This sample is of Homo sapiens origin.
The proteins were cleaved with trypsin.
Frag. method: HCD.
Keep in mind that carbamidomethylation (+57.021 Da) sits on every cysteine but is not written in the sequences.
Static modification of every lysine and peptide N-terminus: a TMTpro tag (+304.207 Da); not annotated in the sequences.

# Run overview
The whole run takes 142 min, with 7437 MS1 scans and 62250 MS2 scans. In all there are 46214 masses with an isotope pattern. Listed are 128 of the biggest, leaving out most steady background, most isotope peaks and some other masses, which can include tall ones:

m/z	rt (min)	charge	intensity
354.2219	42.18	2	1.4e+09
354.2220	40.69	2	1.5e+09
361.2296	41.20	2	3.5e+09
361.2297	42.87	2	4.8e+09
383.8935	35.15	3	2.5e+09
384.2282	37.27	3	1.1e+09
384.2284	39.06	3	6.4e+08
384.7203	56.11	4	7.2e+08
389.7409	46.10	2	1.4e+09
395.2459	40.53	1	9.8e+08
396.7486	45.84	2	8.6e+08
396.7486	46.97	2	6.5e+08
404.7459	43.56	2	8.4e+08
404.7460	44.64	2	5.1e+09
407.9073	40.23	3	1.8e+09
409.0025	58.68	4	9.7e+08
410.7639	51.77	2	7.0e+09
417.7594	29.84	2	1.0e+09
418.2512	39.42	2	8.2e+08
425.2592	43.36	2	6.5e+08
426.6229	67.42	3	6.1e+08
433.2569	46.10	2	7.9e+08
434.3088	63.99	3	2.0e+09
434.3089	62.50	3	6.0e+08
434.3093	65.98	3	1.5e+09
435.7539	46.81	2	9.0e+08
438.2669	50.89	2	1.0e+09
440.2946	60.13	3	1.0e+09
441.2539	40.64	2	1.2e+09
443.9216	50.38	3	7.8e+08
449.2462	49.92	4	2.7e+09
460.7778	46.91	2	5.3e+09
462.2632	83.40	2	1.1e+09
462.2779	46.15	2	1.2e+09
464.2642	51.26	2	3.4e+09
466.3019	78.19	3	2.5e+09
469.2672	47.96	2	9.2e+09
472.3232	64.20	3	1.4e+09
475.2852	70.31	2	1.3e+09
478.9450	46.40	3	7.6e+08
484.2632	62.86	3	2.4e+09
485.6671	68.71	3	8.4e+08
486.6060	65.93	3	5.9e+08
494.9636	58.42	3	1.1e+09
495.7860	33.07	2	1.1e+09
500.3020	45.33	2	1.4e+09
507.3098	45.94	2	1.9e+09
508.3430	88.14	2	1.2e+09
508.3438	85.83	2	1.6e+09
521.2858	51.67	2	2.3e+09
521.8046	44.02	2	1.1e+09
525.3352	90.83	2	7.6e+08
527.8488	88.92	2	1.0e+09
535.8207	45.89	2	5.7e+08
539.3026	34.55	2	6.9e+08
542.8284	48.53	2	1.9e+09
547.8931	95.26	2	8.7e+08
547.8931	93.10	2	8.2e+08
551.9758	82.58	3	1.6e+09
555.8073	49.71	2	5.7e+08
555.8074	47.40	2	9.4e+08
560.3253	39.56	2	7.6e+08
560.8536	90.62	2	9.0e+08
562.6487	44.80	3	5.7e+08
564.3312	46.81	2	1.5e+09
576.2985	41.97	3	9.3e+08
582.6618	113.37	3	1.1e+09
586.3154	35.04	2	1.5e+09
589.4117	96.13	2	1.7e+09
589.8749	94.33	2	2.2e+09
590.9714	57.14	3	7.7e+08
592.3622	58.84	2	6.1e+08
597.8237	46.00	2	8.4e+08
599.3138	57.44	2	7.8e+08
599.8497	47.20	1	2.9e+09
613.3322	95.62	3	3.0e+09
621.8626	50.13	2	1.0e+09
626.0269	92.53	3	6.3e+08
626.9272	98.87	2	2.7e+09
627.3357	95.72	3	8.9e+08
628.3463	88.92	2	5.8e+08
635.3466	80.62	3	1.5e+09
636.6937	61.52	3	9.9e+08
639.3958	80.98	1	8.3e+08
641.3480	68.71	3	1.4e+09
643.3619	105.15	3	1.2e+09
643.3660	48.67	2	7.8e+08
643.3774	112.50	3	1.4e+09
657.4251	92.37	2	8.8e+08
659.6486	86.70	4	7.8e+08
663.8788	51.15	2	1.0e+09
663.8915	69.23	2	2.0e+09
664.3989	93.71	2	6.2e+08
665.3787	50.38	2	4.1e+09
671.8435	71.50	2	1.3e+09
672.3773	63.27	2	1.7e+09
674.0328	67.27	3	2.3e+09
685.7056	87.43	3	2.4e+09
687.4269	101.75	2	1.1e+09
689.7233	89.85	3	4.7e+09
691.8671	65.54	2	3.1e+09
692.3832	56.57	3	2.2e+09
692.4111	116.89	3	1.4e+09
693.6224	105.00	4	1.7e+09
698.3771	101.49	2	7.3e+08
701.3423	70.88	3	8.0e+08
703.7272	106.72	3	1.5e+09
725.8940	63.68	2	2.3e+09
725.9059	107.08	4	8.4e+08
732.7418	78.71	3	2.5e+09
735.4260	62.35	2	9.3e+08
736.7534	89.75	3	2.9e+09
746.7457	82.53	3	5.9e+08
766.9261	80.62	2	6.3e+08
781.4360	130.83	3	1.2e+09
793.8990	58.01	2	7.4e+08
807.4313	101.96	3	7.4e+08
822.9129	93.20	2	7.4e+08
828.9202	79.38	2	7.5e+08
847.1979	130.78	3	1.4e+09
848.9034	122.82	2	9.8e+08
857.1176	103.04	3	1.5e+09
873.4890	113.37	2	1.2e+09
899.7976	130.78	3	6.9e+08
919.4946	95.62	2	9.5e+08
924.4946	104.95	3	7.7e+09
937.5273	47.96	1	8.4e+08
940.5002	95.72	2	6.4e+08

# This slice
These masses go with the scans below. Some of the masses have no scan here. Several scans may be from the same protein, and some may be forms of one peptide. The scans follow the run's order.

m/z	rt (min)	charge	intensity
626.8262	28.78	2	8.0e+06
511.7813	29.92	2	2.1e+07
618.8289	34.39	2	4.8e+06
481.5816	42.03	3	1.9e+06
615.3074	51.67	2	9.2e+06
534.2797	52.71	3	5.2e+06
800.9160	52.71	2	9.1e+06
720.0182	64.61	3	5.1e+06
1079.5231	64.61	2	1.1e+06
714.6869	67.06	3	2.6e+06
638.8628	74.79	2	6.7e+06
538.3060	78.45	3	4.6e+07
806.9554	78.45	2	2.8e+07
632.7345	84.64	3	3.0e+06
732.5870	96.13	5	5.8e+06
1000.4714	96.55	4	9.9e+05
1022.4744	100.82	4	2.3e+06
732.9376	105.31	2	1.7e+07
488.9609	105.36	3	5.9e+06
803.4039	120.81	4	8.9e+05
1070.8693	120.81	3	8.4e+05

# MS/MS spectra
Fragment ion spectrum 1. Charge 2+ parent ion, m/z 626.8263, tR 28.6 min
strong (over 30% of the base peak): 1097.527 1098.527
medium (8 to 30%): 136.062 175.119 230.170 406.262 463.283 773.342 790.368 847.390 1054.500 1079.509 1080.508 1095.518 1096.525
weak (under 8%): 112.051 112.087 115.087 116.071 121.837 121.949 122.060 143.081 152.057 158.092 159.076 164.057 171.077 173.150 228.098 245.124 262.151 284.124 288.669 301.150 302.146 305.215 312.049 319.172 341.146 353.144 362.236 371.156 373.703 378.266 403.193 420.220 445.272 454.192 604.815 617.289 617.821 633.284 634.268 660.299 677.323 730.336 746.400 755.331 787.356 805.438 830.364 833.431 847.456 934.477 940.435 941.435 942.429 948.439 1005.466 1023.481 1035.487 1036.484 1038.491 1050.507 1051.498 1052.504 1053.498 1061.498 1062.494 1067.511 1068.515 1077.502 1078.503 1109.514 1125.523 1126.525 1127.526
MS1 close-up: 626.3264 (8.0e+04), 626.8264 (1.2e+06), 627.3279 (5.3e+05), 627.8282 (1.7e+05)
Assignment: TGP[Oxidation]P[Oxidation]GSTGSR - 75%
Interpreted peaks: {"y9": 847.390, "y1": 175.119, "b2": 463.283, "b1": 406.262, "y8": 790.368, "y8-17": 773.342, "y9-17": 830.364, "y1-17": 158.092, "b5": 746.400, "y3": 319.172, "intact tag": 305.215, "imm R-17": 112.087, "parent-18^2": 617.821, "b6": 833.431, "a1": 378.266, "y2-17": 245.124, "y7": 677.323, "y3-17": 302.146, "y4": 420.220, "y2": 262.151, "int GP[Oxidation]P[Oxidation]": 284.124, "y4-17": 403.193, "int P[Oxidation]P[Oxidation]GS": 371.156, "b2-18": 445.272, "y7-17": 660.299, "int GP[Oxidation]P[Oxidation]G": 341.146, "a6": 805.438, "b7": 934.477}

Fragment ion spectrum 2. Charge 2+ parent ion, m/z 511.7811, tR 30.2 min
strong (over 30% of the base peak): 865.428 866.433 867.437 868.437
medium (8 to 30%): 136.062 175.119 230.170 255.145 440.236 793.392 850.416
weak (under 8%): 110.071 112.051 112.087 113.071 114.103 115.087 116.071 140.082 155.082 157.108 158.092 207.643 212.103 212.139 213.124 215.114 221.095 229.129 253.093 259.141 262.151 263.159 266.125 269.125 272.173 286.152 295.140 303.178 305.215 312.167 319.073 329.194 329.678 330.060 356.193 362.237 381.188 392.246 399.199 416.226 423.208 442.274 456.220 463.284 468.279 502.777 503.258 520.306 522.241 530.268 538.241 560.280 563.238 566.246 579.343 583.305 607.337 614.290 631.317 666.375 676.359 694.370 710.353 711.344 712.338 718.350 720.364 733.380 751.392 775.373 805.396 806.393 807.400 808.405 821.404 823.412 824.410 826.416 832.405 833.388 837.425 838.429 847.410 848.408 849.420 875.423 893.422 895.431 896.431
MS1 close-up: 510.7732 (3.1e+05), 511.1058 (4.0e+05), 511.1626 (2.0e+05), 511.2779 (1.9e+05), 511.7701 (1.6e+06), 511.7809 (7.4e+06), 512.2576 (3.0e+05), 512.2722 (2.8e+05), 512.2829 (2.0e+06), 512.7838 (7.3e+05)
Assignment: GTGSSGPR - 99%
Interpreted peaks: {"y1": 175.119, "y2-17": 255.145, "y1-17": 158.092, "imm R-17": 112.087, "y3-17": 312.167, "b4": 607.337, "b6": 751.392, "y4-17": 399.199, "y4": 416.226, "b5": 694.370, "y3": 329.194, "y2": 272.173, "intact tag": 305.215, "b3": 520.306, "a5": 666.375, "y5": 503.258, "y1-18": 157.108, "b1": 362.237, "a4": 579.343, "b6-18": 733.380, "parent-18^2": 502.777, "y6": 560.280, "b2": 463.284, "b5-18": 676.359}

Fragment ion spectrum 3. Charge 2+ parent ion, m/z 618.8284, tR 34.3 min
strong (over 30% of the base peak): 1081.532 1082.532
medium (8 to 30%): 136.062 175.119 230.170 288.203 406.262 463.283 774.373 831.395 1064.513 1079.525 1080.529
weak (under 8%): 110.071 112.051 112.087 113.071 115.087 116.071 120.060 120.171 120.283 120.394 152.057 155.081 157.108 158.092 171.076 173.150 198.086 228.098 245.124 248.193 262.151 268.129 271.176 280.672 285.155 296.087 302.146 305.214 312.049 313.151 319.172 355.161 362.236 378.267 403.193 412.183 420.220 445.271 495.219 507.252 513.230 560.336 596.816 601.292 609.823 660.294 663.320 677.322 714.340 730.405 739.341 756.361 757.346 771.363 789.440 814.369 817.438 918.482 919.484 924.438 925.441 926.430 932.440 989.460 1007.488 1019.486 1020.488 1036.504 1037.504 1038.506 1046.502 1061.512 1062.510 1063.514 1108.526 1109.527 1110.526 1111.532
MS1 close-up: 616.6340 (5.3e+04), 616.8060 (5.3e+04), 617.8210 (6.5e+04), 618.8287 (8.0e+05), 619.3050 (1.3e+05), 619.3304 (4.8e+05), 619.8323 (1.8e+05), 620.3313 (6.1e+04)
Assignment: TGPP[Oxidation]GSTGSR - 75%
Interpreted peaks: {"y1": 175.119, "b2": 463.283, "y9": 831.395, "y8": 774.373, "b1": 406.262, "y1-17": 158.092, "y8-17": 757.346, "imm R-17": 112.087, "intact tag": 305.214, "y9-17": 814.369, "b5": 730.405, "y7": 677.322, "b6": 817.438, "y3-17": 302.146, "parent-18^2": 609.823, "y4": 420.220, "a1": 378.267, "int GPP[Oxidation]": 268.129, "y7-17": 660.294, "y3": 319.172, "y2-17": 245.124, "y4-17": 403.193, "y5": 507.252, "b3": 560.336, "y8-18": 756.361, "a6": 789.440, "int PP[Oxidation]GS": 355.161, "y2": 262.151, "b2-18": 445.271, "y1-18": 157.108, "b7 iso1": 919.484, "int PP[Oxidation]GSTG": 513.230, "b7": 918.482}

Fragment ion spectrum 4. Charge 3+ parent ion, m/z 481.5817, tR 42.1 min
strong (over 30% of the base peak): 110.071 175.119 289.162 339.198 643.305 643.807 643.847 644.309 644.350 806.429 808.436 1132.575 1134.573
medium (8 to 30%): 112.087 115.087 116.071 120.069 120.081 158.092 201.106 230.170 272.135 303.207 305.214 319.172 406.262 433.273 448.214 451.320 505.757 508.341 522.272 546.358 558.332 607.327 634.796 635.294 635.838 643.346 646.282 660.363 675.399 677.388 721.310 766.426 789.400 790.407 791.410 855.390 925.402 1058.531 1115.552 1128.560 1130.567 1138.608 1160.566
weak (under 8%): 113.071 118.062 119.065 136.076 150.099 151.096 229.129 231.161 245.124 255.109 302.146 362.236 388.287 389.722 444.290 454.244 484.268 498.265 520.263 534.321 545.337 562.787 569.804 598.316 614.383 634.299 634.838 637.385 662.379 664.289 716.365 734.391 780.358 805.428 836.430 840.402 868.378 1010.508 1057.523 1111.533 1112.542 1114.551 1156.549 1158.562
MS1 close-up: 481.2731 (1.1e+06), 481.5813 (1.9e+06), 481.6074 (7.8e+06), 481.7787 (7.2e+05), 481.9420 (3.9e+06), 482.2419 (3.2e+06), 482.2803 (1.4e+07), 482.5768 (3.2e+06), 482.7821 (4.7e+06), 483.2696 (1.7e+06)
Assignment: GRGFGSEEGSR - 99%
Interpreted peaks: {"y1": 175.119, "y1-17": 158.092, "y3": 319.172, "imm F": 120.081, "imm R-17": 112.087, "y7": 721.310, "y9": 925.402, "intact tag": 305.214, "b3-17": 558.332, "y4": 448.214, "y6-18": 646.282, "y8": 868.378, "y3-17": 302.146, "b7^2": 498.265, "y6": 664.289, "b1": 362.236, "b8^2": 562.787, "y2-17": 245.124}

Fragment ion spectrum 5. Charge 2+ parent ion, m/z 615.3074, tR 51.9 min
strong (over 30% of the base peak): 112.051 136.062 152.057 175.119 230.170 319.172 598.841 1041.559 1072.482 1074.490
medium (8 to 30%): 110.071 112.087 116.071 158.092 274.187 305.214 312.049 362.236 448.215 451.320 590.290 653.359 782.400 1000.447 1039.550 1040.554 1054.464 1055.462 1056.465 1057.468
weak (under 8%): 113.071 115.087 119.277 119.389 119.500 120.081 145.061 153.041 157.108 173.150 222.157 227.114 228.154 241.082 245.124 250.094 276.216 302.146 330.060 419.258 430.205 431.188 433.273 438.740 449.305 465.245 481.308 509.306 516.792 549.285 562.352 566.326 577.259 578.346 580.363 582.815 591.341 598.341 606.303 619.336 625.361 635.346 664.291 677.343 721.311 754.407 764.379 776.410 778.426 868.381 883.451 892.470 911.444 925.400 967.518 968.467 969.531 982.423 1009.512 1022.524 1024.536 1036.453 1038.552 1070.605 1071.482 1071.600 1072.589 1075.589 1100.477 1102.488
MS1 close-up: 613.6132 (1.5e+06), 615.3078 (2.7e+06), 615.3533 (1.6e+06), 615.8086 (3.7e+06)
Relative to scan 4, the neutral mass is about 213.12 Da lighter. Shared peaks include scan 4's b1, y1, y3, y4, y6, y7 and y8.
Assignment: GFGSEEGSR - 99%
Interpreted peaks: {"y1": 175.119, "y3": 319.172, "y4": 448.215, "y1-17": 158.092, "imm R-17": 112.087, "b5": 782.400, "intact tag": 305.214, "b4": 653.359, "b1": 362.236, "y7": 721.311, "y2-17": 245.124, "y3-17": 302.146, "b7": 968.467, "b6": 911.444, "b3": 566.326, "imm F": 120.081, "y5": 577.259, "y6": 664.291, "y8": 868.381, "b2": 509.306, "a6": 883.451, "a5": 754.407, "y4-17": 431.188, "a4": 625.361, "y1-18": 157.108, "parent-18^2": 606.303, "y4-18": 430.205, "a2": 481.308, "b4-18": 635.346}

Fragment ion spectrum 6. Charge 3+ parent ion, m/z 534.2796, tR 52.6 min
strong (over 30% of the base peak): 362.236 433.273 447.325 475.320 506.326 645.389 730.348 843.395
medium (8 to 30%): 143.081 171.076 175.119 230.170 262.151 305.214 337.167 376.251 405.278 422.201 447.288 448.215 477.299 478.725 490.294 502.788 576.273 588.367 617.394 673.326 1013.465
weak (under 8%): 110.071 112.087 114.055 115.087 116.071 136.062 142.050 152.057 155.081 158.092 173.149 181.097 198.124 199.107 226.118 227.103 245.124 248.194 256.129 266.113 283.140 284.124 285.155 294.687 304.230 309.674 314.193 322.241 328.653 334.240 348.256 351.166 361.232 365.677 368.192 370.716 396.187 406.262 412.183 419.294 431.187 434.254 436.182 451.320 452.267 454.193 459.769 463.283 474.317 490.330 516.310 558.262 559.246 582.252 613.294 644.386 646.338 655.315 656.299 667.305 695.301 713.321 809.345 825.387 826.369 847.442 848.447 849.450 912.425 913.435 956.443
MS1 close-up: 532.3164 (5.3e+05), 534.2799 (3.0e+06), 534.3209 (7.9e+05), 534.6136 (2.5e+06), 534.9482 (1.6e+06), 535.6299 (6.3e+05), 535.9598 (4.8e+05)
Assignment: GLP[Oxidation]GP[Oxidation]P[Oxidation]GPQGESR - 90%
Interpreted peaks: {"b2": 475.320, "b4": 645.389, "y8": 843.395, "b1": 362.236, "y7": 730.348, "a2": 447.325, "y2": 262.151, "y6": 673.326, "int P[Oxidation]G": 171.076, "y9^2": 478.725, "y8^2": 422.201, "y4": 448.215, "int P[Oxidation]G-28": 143.081, "y1": 175.119, "y6^2": 337.167, "y5": 576.273, "intact tag": 305.214, "a4": 617.394, "b3": 588.367, "y10": 1013.465, "int PQ": 226.118, "int P[Oxidation]P[Oxidation]": 227.103, "int P[Oxidation]GP[Oxidation]": 284.124, "y5-17": 559.246, "y8-17": 826.369, "y9": 956.443, "y1-17": 158.092, "int GP": 155.081, "int P[Oxidation]P[Oxidation]-28": 199.107, "y6-17^2": 328.653, "imm R-17": 112.087, "int P[Oxidation]GPQ": 396.187, "y2-17": 245.124, "int P[Oxidation]GPQGE": 582.252, "int GPQ": 283.140, "a1": 334.240, "y6-17": 656.299, "y7-17": 713.321, "y7^2": 365.677, "int PQGE": 412.183, "y8-18": 825.387, "int PQ-28": 198.124, "y4-17": 431.187, "int P[Oxidation]GP[Oxidation]P[Oxidation]G": 454.193, "y5-18": 558.262, "y6-18": 655.315}

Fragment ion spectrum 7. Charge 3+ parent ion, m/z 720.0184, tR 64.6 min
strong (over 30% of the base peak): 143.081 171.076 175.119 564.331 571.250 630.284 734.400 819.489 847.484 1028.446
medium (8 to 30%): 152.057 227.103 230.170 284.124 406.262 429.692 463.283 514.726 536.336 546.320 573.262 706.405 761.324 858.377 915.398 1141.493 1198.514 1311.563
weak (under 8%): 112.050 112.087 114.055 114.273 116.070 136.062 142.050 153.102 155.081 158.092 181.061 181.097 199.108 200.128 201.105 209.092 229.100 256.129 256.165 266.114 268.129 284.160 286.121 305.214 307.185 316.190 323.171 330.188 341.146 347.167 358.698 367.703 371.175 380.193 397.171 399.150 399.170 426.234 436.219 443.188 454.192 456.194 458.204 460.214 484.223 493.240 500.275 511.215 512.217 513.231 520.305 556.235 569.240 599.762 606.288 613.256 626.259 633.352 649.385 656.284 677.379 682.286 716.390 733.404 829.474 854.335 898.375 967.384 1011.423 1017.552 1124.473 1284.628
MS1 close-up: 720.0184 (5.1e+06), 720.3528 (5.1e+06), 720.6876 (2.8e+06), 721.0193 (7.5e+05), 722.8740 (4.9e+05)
Assignment: TGTP[Oxidation]GLP[Oxidation]GP[Oxidation]P[Oxidation]GPMGP[Oxidation]P[Oxidation]GDR - 90%
Interpreted peaks: {"y11^2": 571.250, "b5": 734.400, "int P[Oxidation]G": 171.076, "b3": 564.331, "y10": 1028.446, "y6": 630.284, "int P[Oxidation]G-28": 143.081, "y1": 175.119, "b6": 847.484, "a6": 819.489, "y5": 573.262, "y9": 915.398, "y13": 1311.563, "y8": 858.377, "y10^2": 514.726, "b2": 463.283, "y12": 1198.514, "a3": 536.336, "b3-18": 546.320, "b1": 406.262, "y11": 1141.493, "int P[Oxidation]GP[Oxidation]": 284.124, "y7": 761.324, "y8^2": 429.692, "a5": 706.405, "int P[Oxidation]P[Oxidation]": 227.103, "int P[Oxidation]P[Oxidation]-28": 199.108, "int GP": 155.081, "intact tag": 305.214, "y5-17": 556.235, "int P[Oxidation]P[Oxidation]GPMG": 569.240, "int PM-28": 201.105, "y4": 460.214, "b5-18": 716.390, "int GP[Oxidation]P[Oxidation]G": 341.146, "int P[Oxidation]GP[Oxidation]P[Oxidation]G": 454.192, "y6-17": 613.256, "y9^2": 458.204, "y1-17": 158.092, "y12^2": 599.762, "int P[Oxidation]GP": 268.129, "int P[Oxidation]P[Oxidation]GPM": 512.217, "b8": 1017.552, "int PM": 229.100, "int P[Oxidation]GPMG": 456.194, "y13^2": 656.284, "int GPM": 286.121, "int P[Oxidation]GL": 284.160, "int P[Oxidation]P[Oxidation]GD": 399.150, "y10-17": 1011.423, "int P[Oxidation]GPM": 399.170, "int P[Oxidation]GP[Oxidation]P[Oxidation]": 397.171, "b4": 677.379, "y9-17": 898.375, "imm R-17": 112.087, "y11-17": 1124.473, "y4-17": 443.188, "y3": 347.167, "a4": 649.385, "b6-18": 829.474}

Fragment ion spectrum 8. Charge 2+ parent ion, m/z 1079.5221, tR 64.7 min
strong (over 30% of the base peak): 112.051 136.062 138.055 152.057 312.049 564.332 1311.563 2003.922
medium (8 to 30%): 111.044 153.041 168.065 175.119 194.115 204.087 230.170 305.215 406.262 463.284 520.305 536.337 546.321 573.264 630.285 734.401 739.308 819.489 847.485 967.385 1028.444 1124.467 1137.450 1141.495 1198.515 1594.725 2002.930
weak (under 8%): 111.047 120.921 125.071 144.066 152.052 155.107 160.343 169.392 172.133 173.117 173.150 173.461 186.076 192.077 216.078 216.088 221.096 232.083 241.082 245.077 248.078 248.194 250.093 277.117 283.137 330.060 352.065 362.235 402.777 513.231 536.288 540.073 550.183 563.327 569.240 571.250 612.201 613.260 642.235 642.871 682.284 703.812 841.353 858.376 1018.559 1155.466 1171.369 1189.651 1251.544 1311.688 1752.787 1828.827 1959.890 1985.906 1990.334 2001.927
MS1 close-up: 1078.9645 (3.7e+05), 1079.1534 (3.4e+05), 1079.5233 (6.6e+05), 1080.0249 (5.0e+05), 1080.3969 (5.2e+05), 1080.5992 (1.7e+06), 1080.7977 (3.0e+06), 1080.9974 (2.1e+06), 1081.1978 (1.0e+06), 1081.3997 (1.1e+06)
Same neutral mass as scan 7, in a different charge state and at about the same time. Shared peaks include that scan's y5, y6, y8, y10, y11, y11^2, y12 and y13.
Assignment: TGTP[Oxidation]GLP[Oxidation]GP[Oxidation]P[Oxidation]GPMGP[Oxidation]P[Oxidation]GDR - 70%
Interpreted peaks: {"y13": 1311.563, "b3": 564.332, "b6": 847.485, "y1": 175.119, "b5": 734.401, "y16": 1594.725, "b1": 406.262, "b2": 463.284, "a3": 536.337, "a6": 819.489, "intact tag": 305.215, "y11": 1141.495, "y12": 1198.515, "y10": 1028.444, "y11-17": 1124.467, "y6": 630.285, "b3-18": 546.321, "y5": 573.264, "y8": 858.376, "y18": 1752.787, "y11^2": 571.250, "int P[Oxidation]P[Oxidation]GPMG": 569.240, "y8-17": 841.353, "y6-17": 613.260}

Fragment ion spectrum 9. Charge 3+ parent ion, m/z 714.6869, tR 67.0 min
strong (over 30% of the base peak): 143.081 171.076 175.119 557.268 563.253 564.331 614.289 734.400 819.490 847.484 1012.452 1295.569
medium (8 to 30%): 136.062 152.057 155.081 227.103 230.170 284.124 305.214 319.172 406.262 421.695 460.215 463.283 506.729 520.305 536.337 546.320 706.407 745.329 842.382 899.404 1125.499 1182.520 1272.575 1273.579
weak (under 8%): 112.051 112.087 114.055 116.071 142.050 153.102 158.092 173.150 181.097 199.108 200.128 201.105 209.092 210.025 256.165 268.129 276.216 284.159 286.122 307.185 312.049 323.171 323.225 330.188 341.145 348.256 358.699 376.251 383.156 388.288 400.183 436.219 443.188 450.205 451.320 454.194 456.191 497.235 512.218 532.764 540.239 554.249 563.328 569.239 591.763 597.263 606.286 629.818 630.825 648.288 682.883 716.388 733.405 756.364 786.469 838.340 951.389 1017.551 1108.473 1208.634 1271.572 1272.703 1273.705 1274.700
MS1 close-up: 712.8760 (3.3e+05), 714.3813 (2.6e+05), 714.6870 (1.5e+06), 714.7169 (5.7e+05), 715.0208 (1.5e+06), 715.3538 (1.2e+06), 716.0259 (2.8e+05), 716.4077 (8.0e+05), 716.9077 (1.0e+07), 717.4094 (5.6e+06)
Relative to scan 7, the neutral mass is about 15.99 Da lighter. Shared peaks include that scan's b1, b2, b3, b5, b6, b8, y1 and y4. Moved by the same mass, divided by the ion's charge: scan 7's y5 to 557.268, y6 to 614.289, y7 to 745.329, y8 to 842.382, y8^2 to 421.695.
Assignment: TGTP[Oxidation]GLP[Oxidation]GP[Oxidation]P[Oxidation]GPMGPP[Oxidation]GDR - 75%
Interpreted peaks: {"y11^2": 563.253, "b5": 734.400, "int P[Oxidation]G": 171.076, "b3": 564.331, "y10": 1012.452, "y6": 614.289, "y1": 175.119, "a6": 819.490, "y13": 1295.569, "int P[Oxidation]G-28": 143.081, "b6": 847.484, "y5": 557.268, "y9": 899.404, "y8": 842.382, "y10^2": 506.729, "y12": 1182.520, "y11": 1125.499, "b2": 463.283, "a3": 536.337, "intact tag": 305.214, "b3-18": 546.320, "y7": 745.329, "b1": 406.262, "int P[Oxidation]GP[Oxidation]": 284.124, "y8^2": 421.695, "int P[Oxidation]P[Oxidation]": 227.103, "int GP": 155.081, "a5": 706.407, "y4": 460.215, "int P[Oxidation]P[Oxidation]-28": 199.108, "int P[Oxidation]P[Oxidation]GPMG": 569.239, "y5-17": 540.239, "int GP[Oxidation]P[Oxidation]G": 341.145, "int P[Oxidation]GP[Oxidation]P[Oxidation]G": 454.194, "int P[Oxidation]P[Oxidation]GPM": 512.218, "y6-17": 597.263, "int P[Oxidation]GP": 268.129, "y1-17": 158.092, "int P[Oxidation]GPMG": 456.191, "y9^2": 450.205, "y12^2": 591.763, "b5-18": 716.388, "imm R-17": 112.087, "int PP[Oxidation]GD": 383.156, "b8": 1017.551, "int GPM": 286.122, "y4-17": 443.188, "y11-17": 1108.473, "y11-18^2": 554.249, "y13^2": 648.288, "int P[Oxidation]GL": 284.159}

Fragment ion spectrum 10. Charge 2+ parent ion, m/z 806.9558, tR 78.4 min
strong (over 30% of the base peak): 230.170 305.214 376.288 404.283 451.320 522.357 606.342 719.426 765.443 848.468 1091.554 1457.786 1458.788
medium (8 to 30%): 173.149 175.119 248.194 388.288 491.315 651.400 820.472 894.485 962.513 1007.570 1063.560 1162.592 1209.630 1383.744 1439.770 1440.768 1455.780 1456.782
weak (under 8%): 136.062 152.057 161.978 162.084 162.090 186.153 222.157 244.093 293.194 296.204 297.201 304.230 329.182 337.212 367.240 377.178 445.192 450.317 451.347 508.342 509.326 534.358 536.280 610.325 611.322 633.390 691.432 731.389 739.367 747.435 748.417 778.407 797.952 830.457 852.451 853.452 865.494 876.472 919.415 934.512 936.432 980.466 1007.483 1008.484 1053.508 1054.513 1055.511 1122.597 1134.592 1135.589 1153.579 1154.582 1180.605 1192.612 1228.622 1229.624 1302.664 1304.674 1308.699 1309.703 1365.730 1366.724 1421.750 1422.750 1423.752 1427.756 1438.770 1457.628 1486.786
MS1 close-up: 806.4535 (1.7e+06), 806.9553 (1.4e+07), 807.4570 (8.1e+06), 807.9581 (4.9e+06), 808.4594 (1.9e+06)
Assignment: VSDLENEAK - 99%
Interpreted peaks: {"b3": 606.342, "b1": 404.283, "intact tag": 305.214, "y1": 451.320, "a1": 376.288, "y2": 522.357, "b5": 848.468, "b7": 1091.554, "y4": 765.443, "b4": 719.426, "b6": 962.513, "y6": 1007.570, "y3": 651.400, "y5": 894.485, "b8": 1162.592, "b2": 491.315, "y8": 1209.630, "a7": 1063.560, "a5": 820.472, "y3-18": 633.390, "y7": 1122.597, "a6": 934.512, "int EN": 244.093, "parent-18^2": 797.952, "a4": 691.432, "y4-17": 748.417, "y5-18": 876.472, "int SDLE": 445.192, "y8-17": 1192.612, "a8 iso1": 1135.589, "y4-18": 747.435, "b5-18": 830.457, "a8": 1134.592}

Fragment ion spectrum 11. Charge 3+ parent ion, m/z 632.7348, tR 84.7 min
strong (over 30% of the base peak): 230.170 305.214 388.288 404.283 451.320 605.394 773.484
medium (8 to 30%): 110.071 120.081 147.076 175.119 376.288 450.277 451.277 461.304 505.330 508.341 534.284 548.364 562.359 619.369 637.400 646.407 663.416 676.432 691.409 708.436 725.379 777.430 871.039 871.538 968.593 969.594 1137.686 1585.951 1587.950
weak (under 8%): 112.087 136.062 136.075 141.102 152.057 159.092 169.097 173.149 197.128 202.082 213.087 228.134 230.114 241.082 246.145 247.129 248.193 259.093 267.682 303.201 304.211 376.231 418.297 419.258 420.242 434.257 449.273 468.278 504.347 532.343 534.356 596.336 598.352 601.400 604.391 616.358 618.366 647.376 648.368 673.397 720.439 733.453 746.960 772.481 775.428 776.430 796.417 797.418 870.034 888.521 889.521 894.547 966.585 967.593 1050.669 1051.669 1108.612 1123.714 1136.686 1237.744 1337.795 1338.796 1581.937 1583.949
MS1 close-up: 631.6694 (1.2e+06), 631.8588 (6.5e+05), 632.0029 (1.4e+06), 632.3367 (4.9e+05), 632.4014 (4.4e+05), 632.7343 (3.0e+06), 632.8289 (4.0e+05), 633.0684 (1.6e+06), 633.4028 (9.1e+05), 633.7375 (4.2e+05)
Assignment: VTWKPAPGK - 99%
Interpreted peaks: {"y3": 605.394, "y5": 773.484, "intact tag": 305.214, "y1": 451.320, "b1": 404.283, "b4^2": 562.359, "b2": 505.330, "a1": 376.288, "b3": 691.409, "y2": 508.341, "y4": 676.432, "b6-18^2": 637.400, "a3": 663.416, "b6^2": 646.407, "int TWK": 720.439, "imm W": 159.092, "y3^2": 303.201, "int KPA": 601.400, "b3-18": 673.397, "y8^2": 746.960, "b4": 1123.714}

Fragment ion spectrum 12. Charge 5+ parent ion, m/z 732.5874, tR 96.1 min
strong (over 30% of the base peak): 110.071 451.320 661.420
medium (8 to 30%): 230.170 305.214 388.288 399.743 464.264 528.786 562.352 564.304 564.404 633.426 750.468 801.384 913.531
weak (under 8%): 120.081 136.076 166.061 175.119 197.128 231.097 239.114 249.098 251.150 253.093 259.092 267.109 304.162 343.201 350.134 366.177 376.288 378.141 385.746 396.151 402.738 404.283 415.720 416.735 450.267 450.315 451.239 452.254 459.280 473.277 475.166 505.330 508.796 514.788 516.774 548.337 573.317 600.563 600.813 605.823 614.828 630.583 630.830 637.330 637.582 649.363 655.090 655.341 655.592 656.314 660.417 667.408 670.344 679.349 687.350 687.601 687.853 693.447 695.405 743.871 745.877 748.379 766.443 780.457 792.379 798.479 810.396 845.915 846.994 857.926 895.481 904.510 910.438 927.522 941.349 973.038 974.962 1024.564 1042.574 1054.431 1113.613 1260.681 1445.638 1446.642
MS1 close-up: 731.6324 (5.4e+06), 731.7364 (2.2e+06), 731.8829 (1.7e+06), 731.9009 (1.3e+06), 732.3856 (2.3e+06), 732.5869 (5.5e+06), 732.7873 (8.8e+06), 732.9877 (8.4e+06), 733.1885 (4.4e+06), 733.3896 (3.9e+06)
Assignment: VTGVHEEATEEDIHDKFAEYGEIK - 99%
Interpreted peaks: {"imm H": 110.071, "b4": 661.420, "y1": 451.320, "b12^2": 801.384, "b5^2": 399.743, "b3": 562.352, "b7^2": 528.786, "y4": 750.468, "y2": 564.404, "b6^2": 464.264, "b8^2": 564.304, "a4": 633.426, "intact tag": 305.214, "y5": 913.531, "b1": 404.283, "b9-18^2": 605.823, "y6": 1042.574, "b12-18^2": 792.379, "imm Y": 136.076, "y3": 693.447, "y10^2": 904.510, "b5": 798.479, "int HE": 267.109, "y7": 1113.613, "b10^2": 679.349, "b9^2": 614.828, "int HD": 253.093, "b11^2": 743.871, "b15^3": 656.314, "b10-18^2": 670.344, "y8": 1260.681, "y9^2": 846.994, "b2": 505.330, "b13^2": 857.926, "int IH": 251.150, "int VHE": 366.177, "int TE": 231.097, "y11^2": 973.038, "b6": 927.522, "int DKFA": 766.443, "int DK": 548.337, "a1": 376.288, "int HE-28": 239.114, "int KFAE": 780.457, "int TEED": 475.166, "int EE": 259.092, "y6-18": 1024.564, "int HEE": 396.151, "int DKF": 695.405, "imm F": 120.081, "int HE-18": 249.098, "int EYG": 350.134, "int HEE-18": 378.141, "b15-18^2": 974.962}

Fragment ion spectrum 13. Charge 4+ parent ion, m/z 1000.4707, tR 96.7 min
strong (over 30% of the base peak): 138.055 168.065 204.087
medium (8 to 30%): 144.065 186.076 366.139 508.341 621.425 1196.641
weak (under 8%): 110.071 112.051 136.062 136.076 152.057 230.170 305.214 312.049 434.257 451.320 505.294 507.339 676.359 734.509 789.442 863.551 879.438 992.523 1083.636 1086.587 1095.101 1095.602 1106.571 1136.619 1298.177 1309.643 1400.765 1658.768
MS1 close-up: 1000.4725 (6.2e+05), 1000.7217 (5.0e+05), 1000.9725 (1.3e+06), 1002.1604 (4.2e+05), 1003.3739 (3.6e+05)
Assignment: EAGNITTDGYEILGK, glycosylated (about 1810 Da of glycan, composition uncertain) - 90%
Interpreted peaks: {"HexNAc fragment oxonium": 138.055, "HexNAc oxonium": 204.087, "HexNAc-2H2O oxonium": 168.065, "HexNAc-H2O oxonium": 186.076, "y2": 508.341, "HexHexNAc oxonium": 366.139, "HexNAc fragment oxonium": 144.065, "Y1^2": 1196.641, "y3": 621.425, "y1": 451.320, "Y0^2 iso1": 1095.602, "y7": 1083.636, "b1": 434.257, "y4": 734.509, "Y0^2": 1095.101, "intact tag": 305.214, "b5": 789.442, "b4": 676.359, "y5": 863.551, "imm Y": 136.076, "y10": 1400.765, "Y2^2": 1298.177, "b2": 505.294, "b8": 1106.571}

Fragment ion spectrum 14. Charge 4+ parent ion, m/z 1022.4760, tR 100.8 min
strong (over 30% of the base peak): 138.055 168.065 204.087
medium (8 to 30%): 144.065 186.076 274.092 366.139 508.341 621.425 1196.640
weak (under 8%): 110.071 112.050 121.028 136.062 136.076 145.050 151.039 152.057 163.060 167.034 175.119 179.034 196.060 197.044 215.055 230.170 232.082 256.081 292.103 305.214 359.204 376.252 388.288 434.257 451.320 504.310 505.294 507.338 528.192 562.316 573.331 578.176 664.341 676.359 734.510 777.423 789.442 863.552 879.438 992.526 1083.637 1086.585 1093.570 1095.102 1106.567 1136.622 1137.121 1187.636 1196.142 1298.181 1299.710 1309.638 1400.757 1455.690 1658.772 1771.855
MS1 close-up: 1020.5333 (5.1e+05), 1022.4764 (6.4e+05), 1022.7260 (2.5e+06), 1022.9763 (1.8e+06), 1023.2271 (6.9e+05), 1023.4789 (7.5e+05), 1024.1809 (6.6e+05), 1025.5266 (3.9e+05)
Assignment: EAGNITTDGYEILGK carrying about 1898 Da of N-glycan of unsettled composition - 90%
Interpreted peaks: {"HexNAc oxonium": 204.087, "HexNAc fragment oxonium": 138.055, "HexNAc-2H2O oxonium": 168.065, "HexNAc-H2O oxonium": 186.076, "y2": 508.341, "NeuAc-H2O oxonium": 274.092, "HexHexNAc oxonium": 366.139, "Y1^2": 1196.640, "y3": 621.425, "HexNAc fragment oxonium": 144.065, "imm Y": 136.076, "NeuAc oxonium": 292.103, "y1": 451.320, "Y0^2": 1095.102, "y7": 1083.637, "b1": 434.257, "y4": 734.510, "b5": 789.442, "intact tag": 305.214, "y5": 863.552, "b8": 1106.567, "b4": 676.359, "b2": 505.294, "b11": 1455.690, "y9": 1299.710, "y10": 1400.757, "Y2^2": 1298.181, "Hex2HexNAc oxonium": 528.192, "b3": 562.316}

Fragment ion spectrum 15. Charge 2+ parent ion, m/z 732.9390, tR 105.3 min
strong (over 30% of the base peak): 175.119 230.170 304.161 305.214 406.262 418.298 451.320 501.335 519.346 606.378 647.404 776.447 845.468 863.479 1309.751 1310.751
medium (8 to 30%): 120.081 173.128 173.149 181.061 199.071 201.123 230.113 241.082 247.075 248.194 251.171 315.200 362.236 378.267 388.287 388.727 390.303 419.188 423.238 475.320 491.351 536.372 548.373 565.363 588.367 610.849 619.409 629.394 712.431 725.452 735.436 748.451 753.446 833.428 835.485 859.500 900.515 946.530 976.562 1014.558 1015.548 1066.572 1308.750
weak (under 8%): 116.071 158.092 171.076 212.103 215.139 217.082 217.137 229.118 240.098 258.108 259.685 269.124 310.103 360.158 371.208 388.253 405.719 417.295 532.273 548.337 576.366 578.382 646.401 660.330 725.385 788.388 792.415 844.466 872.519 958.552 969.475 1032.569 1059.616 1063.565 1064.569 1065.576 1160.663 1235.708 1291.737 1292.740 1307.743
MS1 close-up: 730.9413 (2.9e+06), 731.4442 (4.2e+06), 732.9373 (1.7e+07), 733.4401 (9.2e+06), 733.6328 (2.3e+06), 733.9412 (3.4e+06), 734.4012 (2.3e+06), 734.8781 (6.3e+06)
Assignment: TLSFFNK - 99%
Interpreted peaks: {"b2": 519.346, "intact tag": 305.214, "b1": 406.262, "b2-18": 501.335, "y1": 451.320, "b3": 606.378, "y2": 565.363, "y3": 712.431, "b4": 753.446, "imm F": 120.081, "a4": 725.452, "b5": 900.515, "a2": 491.351, "y5": 946.530, "y4": 859.500, "b4-18": 735.436, "b6": 1014.558, "a1": 378.267, "b3-18": 588.367, "a3": 578.382, "a5": 872.519, "y6": 1059.616, "y2-17": 548.337}

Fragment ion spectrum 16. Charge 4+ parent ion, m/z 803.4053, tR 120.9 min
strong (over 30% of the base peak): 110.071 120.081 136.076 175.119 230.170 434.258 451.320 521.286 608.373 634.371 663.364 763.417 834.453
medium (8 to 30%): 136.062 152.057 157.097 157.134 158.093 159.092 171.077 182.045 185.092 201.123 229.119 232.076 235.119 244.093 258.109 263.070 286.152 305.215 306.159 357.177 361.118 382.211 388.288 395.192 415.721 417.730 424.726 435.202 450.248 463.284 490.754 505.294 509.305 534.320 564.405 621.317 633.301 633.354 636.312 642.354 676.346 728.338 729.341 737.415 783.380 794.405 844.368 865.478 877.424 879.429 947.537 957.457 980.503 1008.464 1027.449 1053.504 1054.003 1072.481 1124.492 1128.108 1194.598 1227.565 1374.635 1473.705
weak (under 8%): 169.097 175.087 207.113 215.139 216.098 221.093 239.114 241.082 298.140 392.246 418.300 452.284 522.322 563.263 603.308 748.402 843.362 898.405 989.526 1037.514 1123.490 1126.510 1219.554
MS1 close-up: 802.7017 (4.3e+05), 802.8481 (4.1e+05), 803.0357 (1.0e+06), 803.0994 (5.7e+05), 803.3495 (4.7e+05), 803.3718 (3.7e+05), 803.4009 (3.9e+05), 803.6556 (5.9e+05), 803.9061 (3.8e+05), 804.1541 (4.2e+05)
Assignment: SELEAIASPPAETHVFTVEDFDAFQR - 99%
Interpreted peaks: {"b5": 834.453, "b4": 763.417, "imm F": 120.081, "b2": 521.286, "y1": 175.119, "imm H": 110.071, "b3": 634.371, "y11": 1374.635, "intact tag": 305.215, "y18^2 iso1": 1054.003, "y3": 450.248, "y6": 783.380, "int PPAETH": 633.301, "y10": 1227.565, "y12": 1473.705, "int PPAE": 395.192, "b6": 947.537, "y1-17": 158.093, "y18^2": 1053.504, "y5": 636.312, "y2-17": 286.152, "y8": 1027.449, "int PAE": 298.140, "y9": 1126.510, "b1": 392.246, "y7": 898.405}
Probably mixed in: SAAEMYGSSFDLDYDFQR/3 at m/z 802.70, with b2 463.284, b3 534.320, b4 663.364, y5 728.338, b5 794.405, y6 843.362

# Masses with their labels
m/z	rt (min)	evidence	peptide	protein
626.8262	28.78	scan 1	TGP[Oxidation]P[Oxidation]GSTGSR (uncertain)	COL12A1, if the peptide is right
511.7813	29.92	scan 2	GTGSSGPR	COL12A1
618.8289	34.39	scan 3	TGPP[Oxidation]GSTGSR (uncertain)	COL12A1, if the peptide is right
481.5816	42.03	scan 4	GRGFGSEEGSR	RBM8A
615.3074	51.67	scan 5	GFGSEEGSR	RBM8A
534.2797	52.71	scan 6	GLP[Oxidation]GP[Oxidation]P[Oxidation]GPQGESR	COL12A1
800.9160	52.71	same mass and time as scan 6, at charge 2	GLP[Oxidation]GP[Oxidation]P[Oxidation]GPQGESR	COL12A1
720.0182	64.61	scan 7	TGTP[Oxidation]GLP[Oxidation]GP[Oxidation]P[Oxidation]GPMGP[Oxidation]P[Oxidation]GDR	COL12A1
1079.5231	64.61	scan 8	TGTP[Oxidation]GLP[Oxidation]GP[Oxidation]P[Oxidation]GPMGP[Oxidation]P[Oxidation]GDR (uncertain)	COL12A1, if the peptide is right
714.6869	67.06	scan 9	TGTP[Oxidation]GLP[Oxidation]GP[Oxidation]P[Oxidation]GPMGPP[Oxidation]GDR (uncertain)	COL12A1, if the peptide is right
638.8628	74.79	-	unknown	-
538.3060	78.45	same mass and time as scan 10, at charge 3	VSDLENEAK	LAMC1
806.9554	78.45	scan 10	VSDLENEAK	LAMC1
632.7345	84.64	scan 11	VTWKPAPGK	COL12A1
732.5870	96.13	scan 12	VTGVHEEATEEDIHDKFAEYGEIK	RBM8A
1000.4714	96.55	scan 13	EAGNITTDGYEILGK carrying about 1810 Da of N-glycan of unsettled composition	COL12A1
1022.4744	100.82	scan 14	EAGNITTDGYEILGK carrying about 1898 Da of N-glycan of unsettled composition	COL12A1
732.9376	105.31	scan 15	TLSFFNK	COL12A1
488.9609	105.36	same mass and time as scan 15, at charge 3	TLSFFNK	COL12A1
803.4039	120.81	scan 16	SELEAIASPPAETHVFTVEDFDAFQR	COL12A1
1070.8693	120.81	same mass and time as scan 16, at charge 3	SELEAIASPPAETHVFTVEDFDAFQR	COL12A1

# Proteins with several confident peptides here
- Scans 2, 6, 7, 11, 13, 14, 15 and 16: 7 peptides of Collagen alpha-1(XII) chain (COL12A1, Q99715). These scans cover residues 582-607, 1014-1022, 2618-2624, 2676-2690, 2823-2841 and 2990-3010 of its 3063 residues. Scans 1, 3, 8 and 9 may belong here too.
- Scans 4, 5 and 12: 3 peptides of RNA-binding protein 8A (RBM8A, Q9Y5S9). These scans cover residues 37-47 and 77-100 of its 174 residues.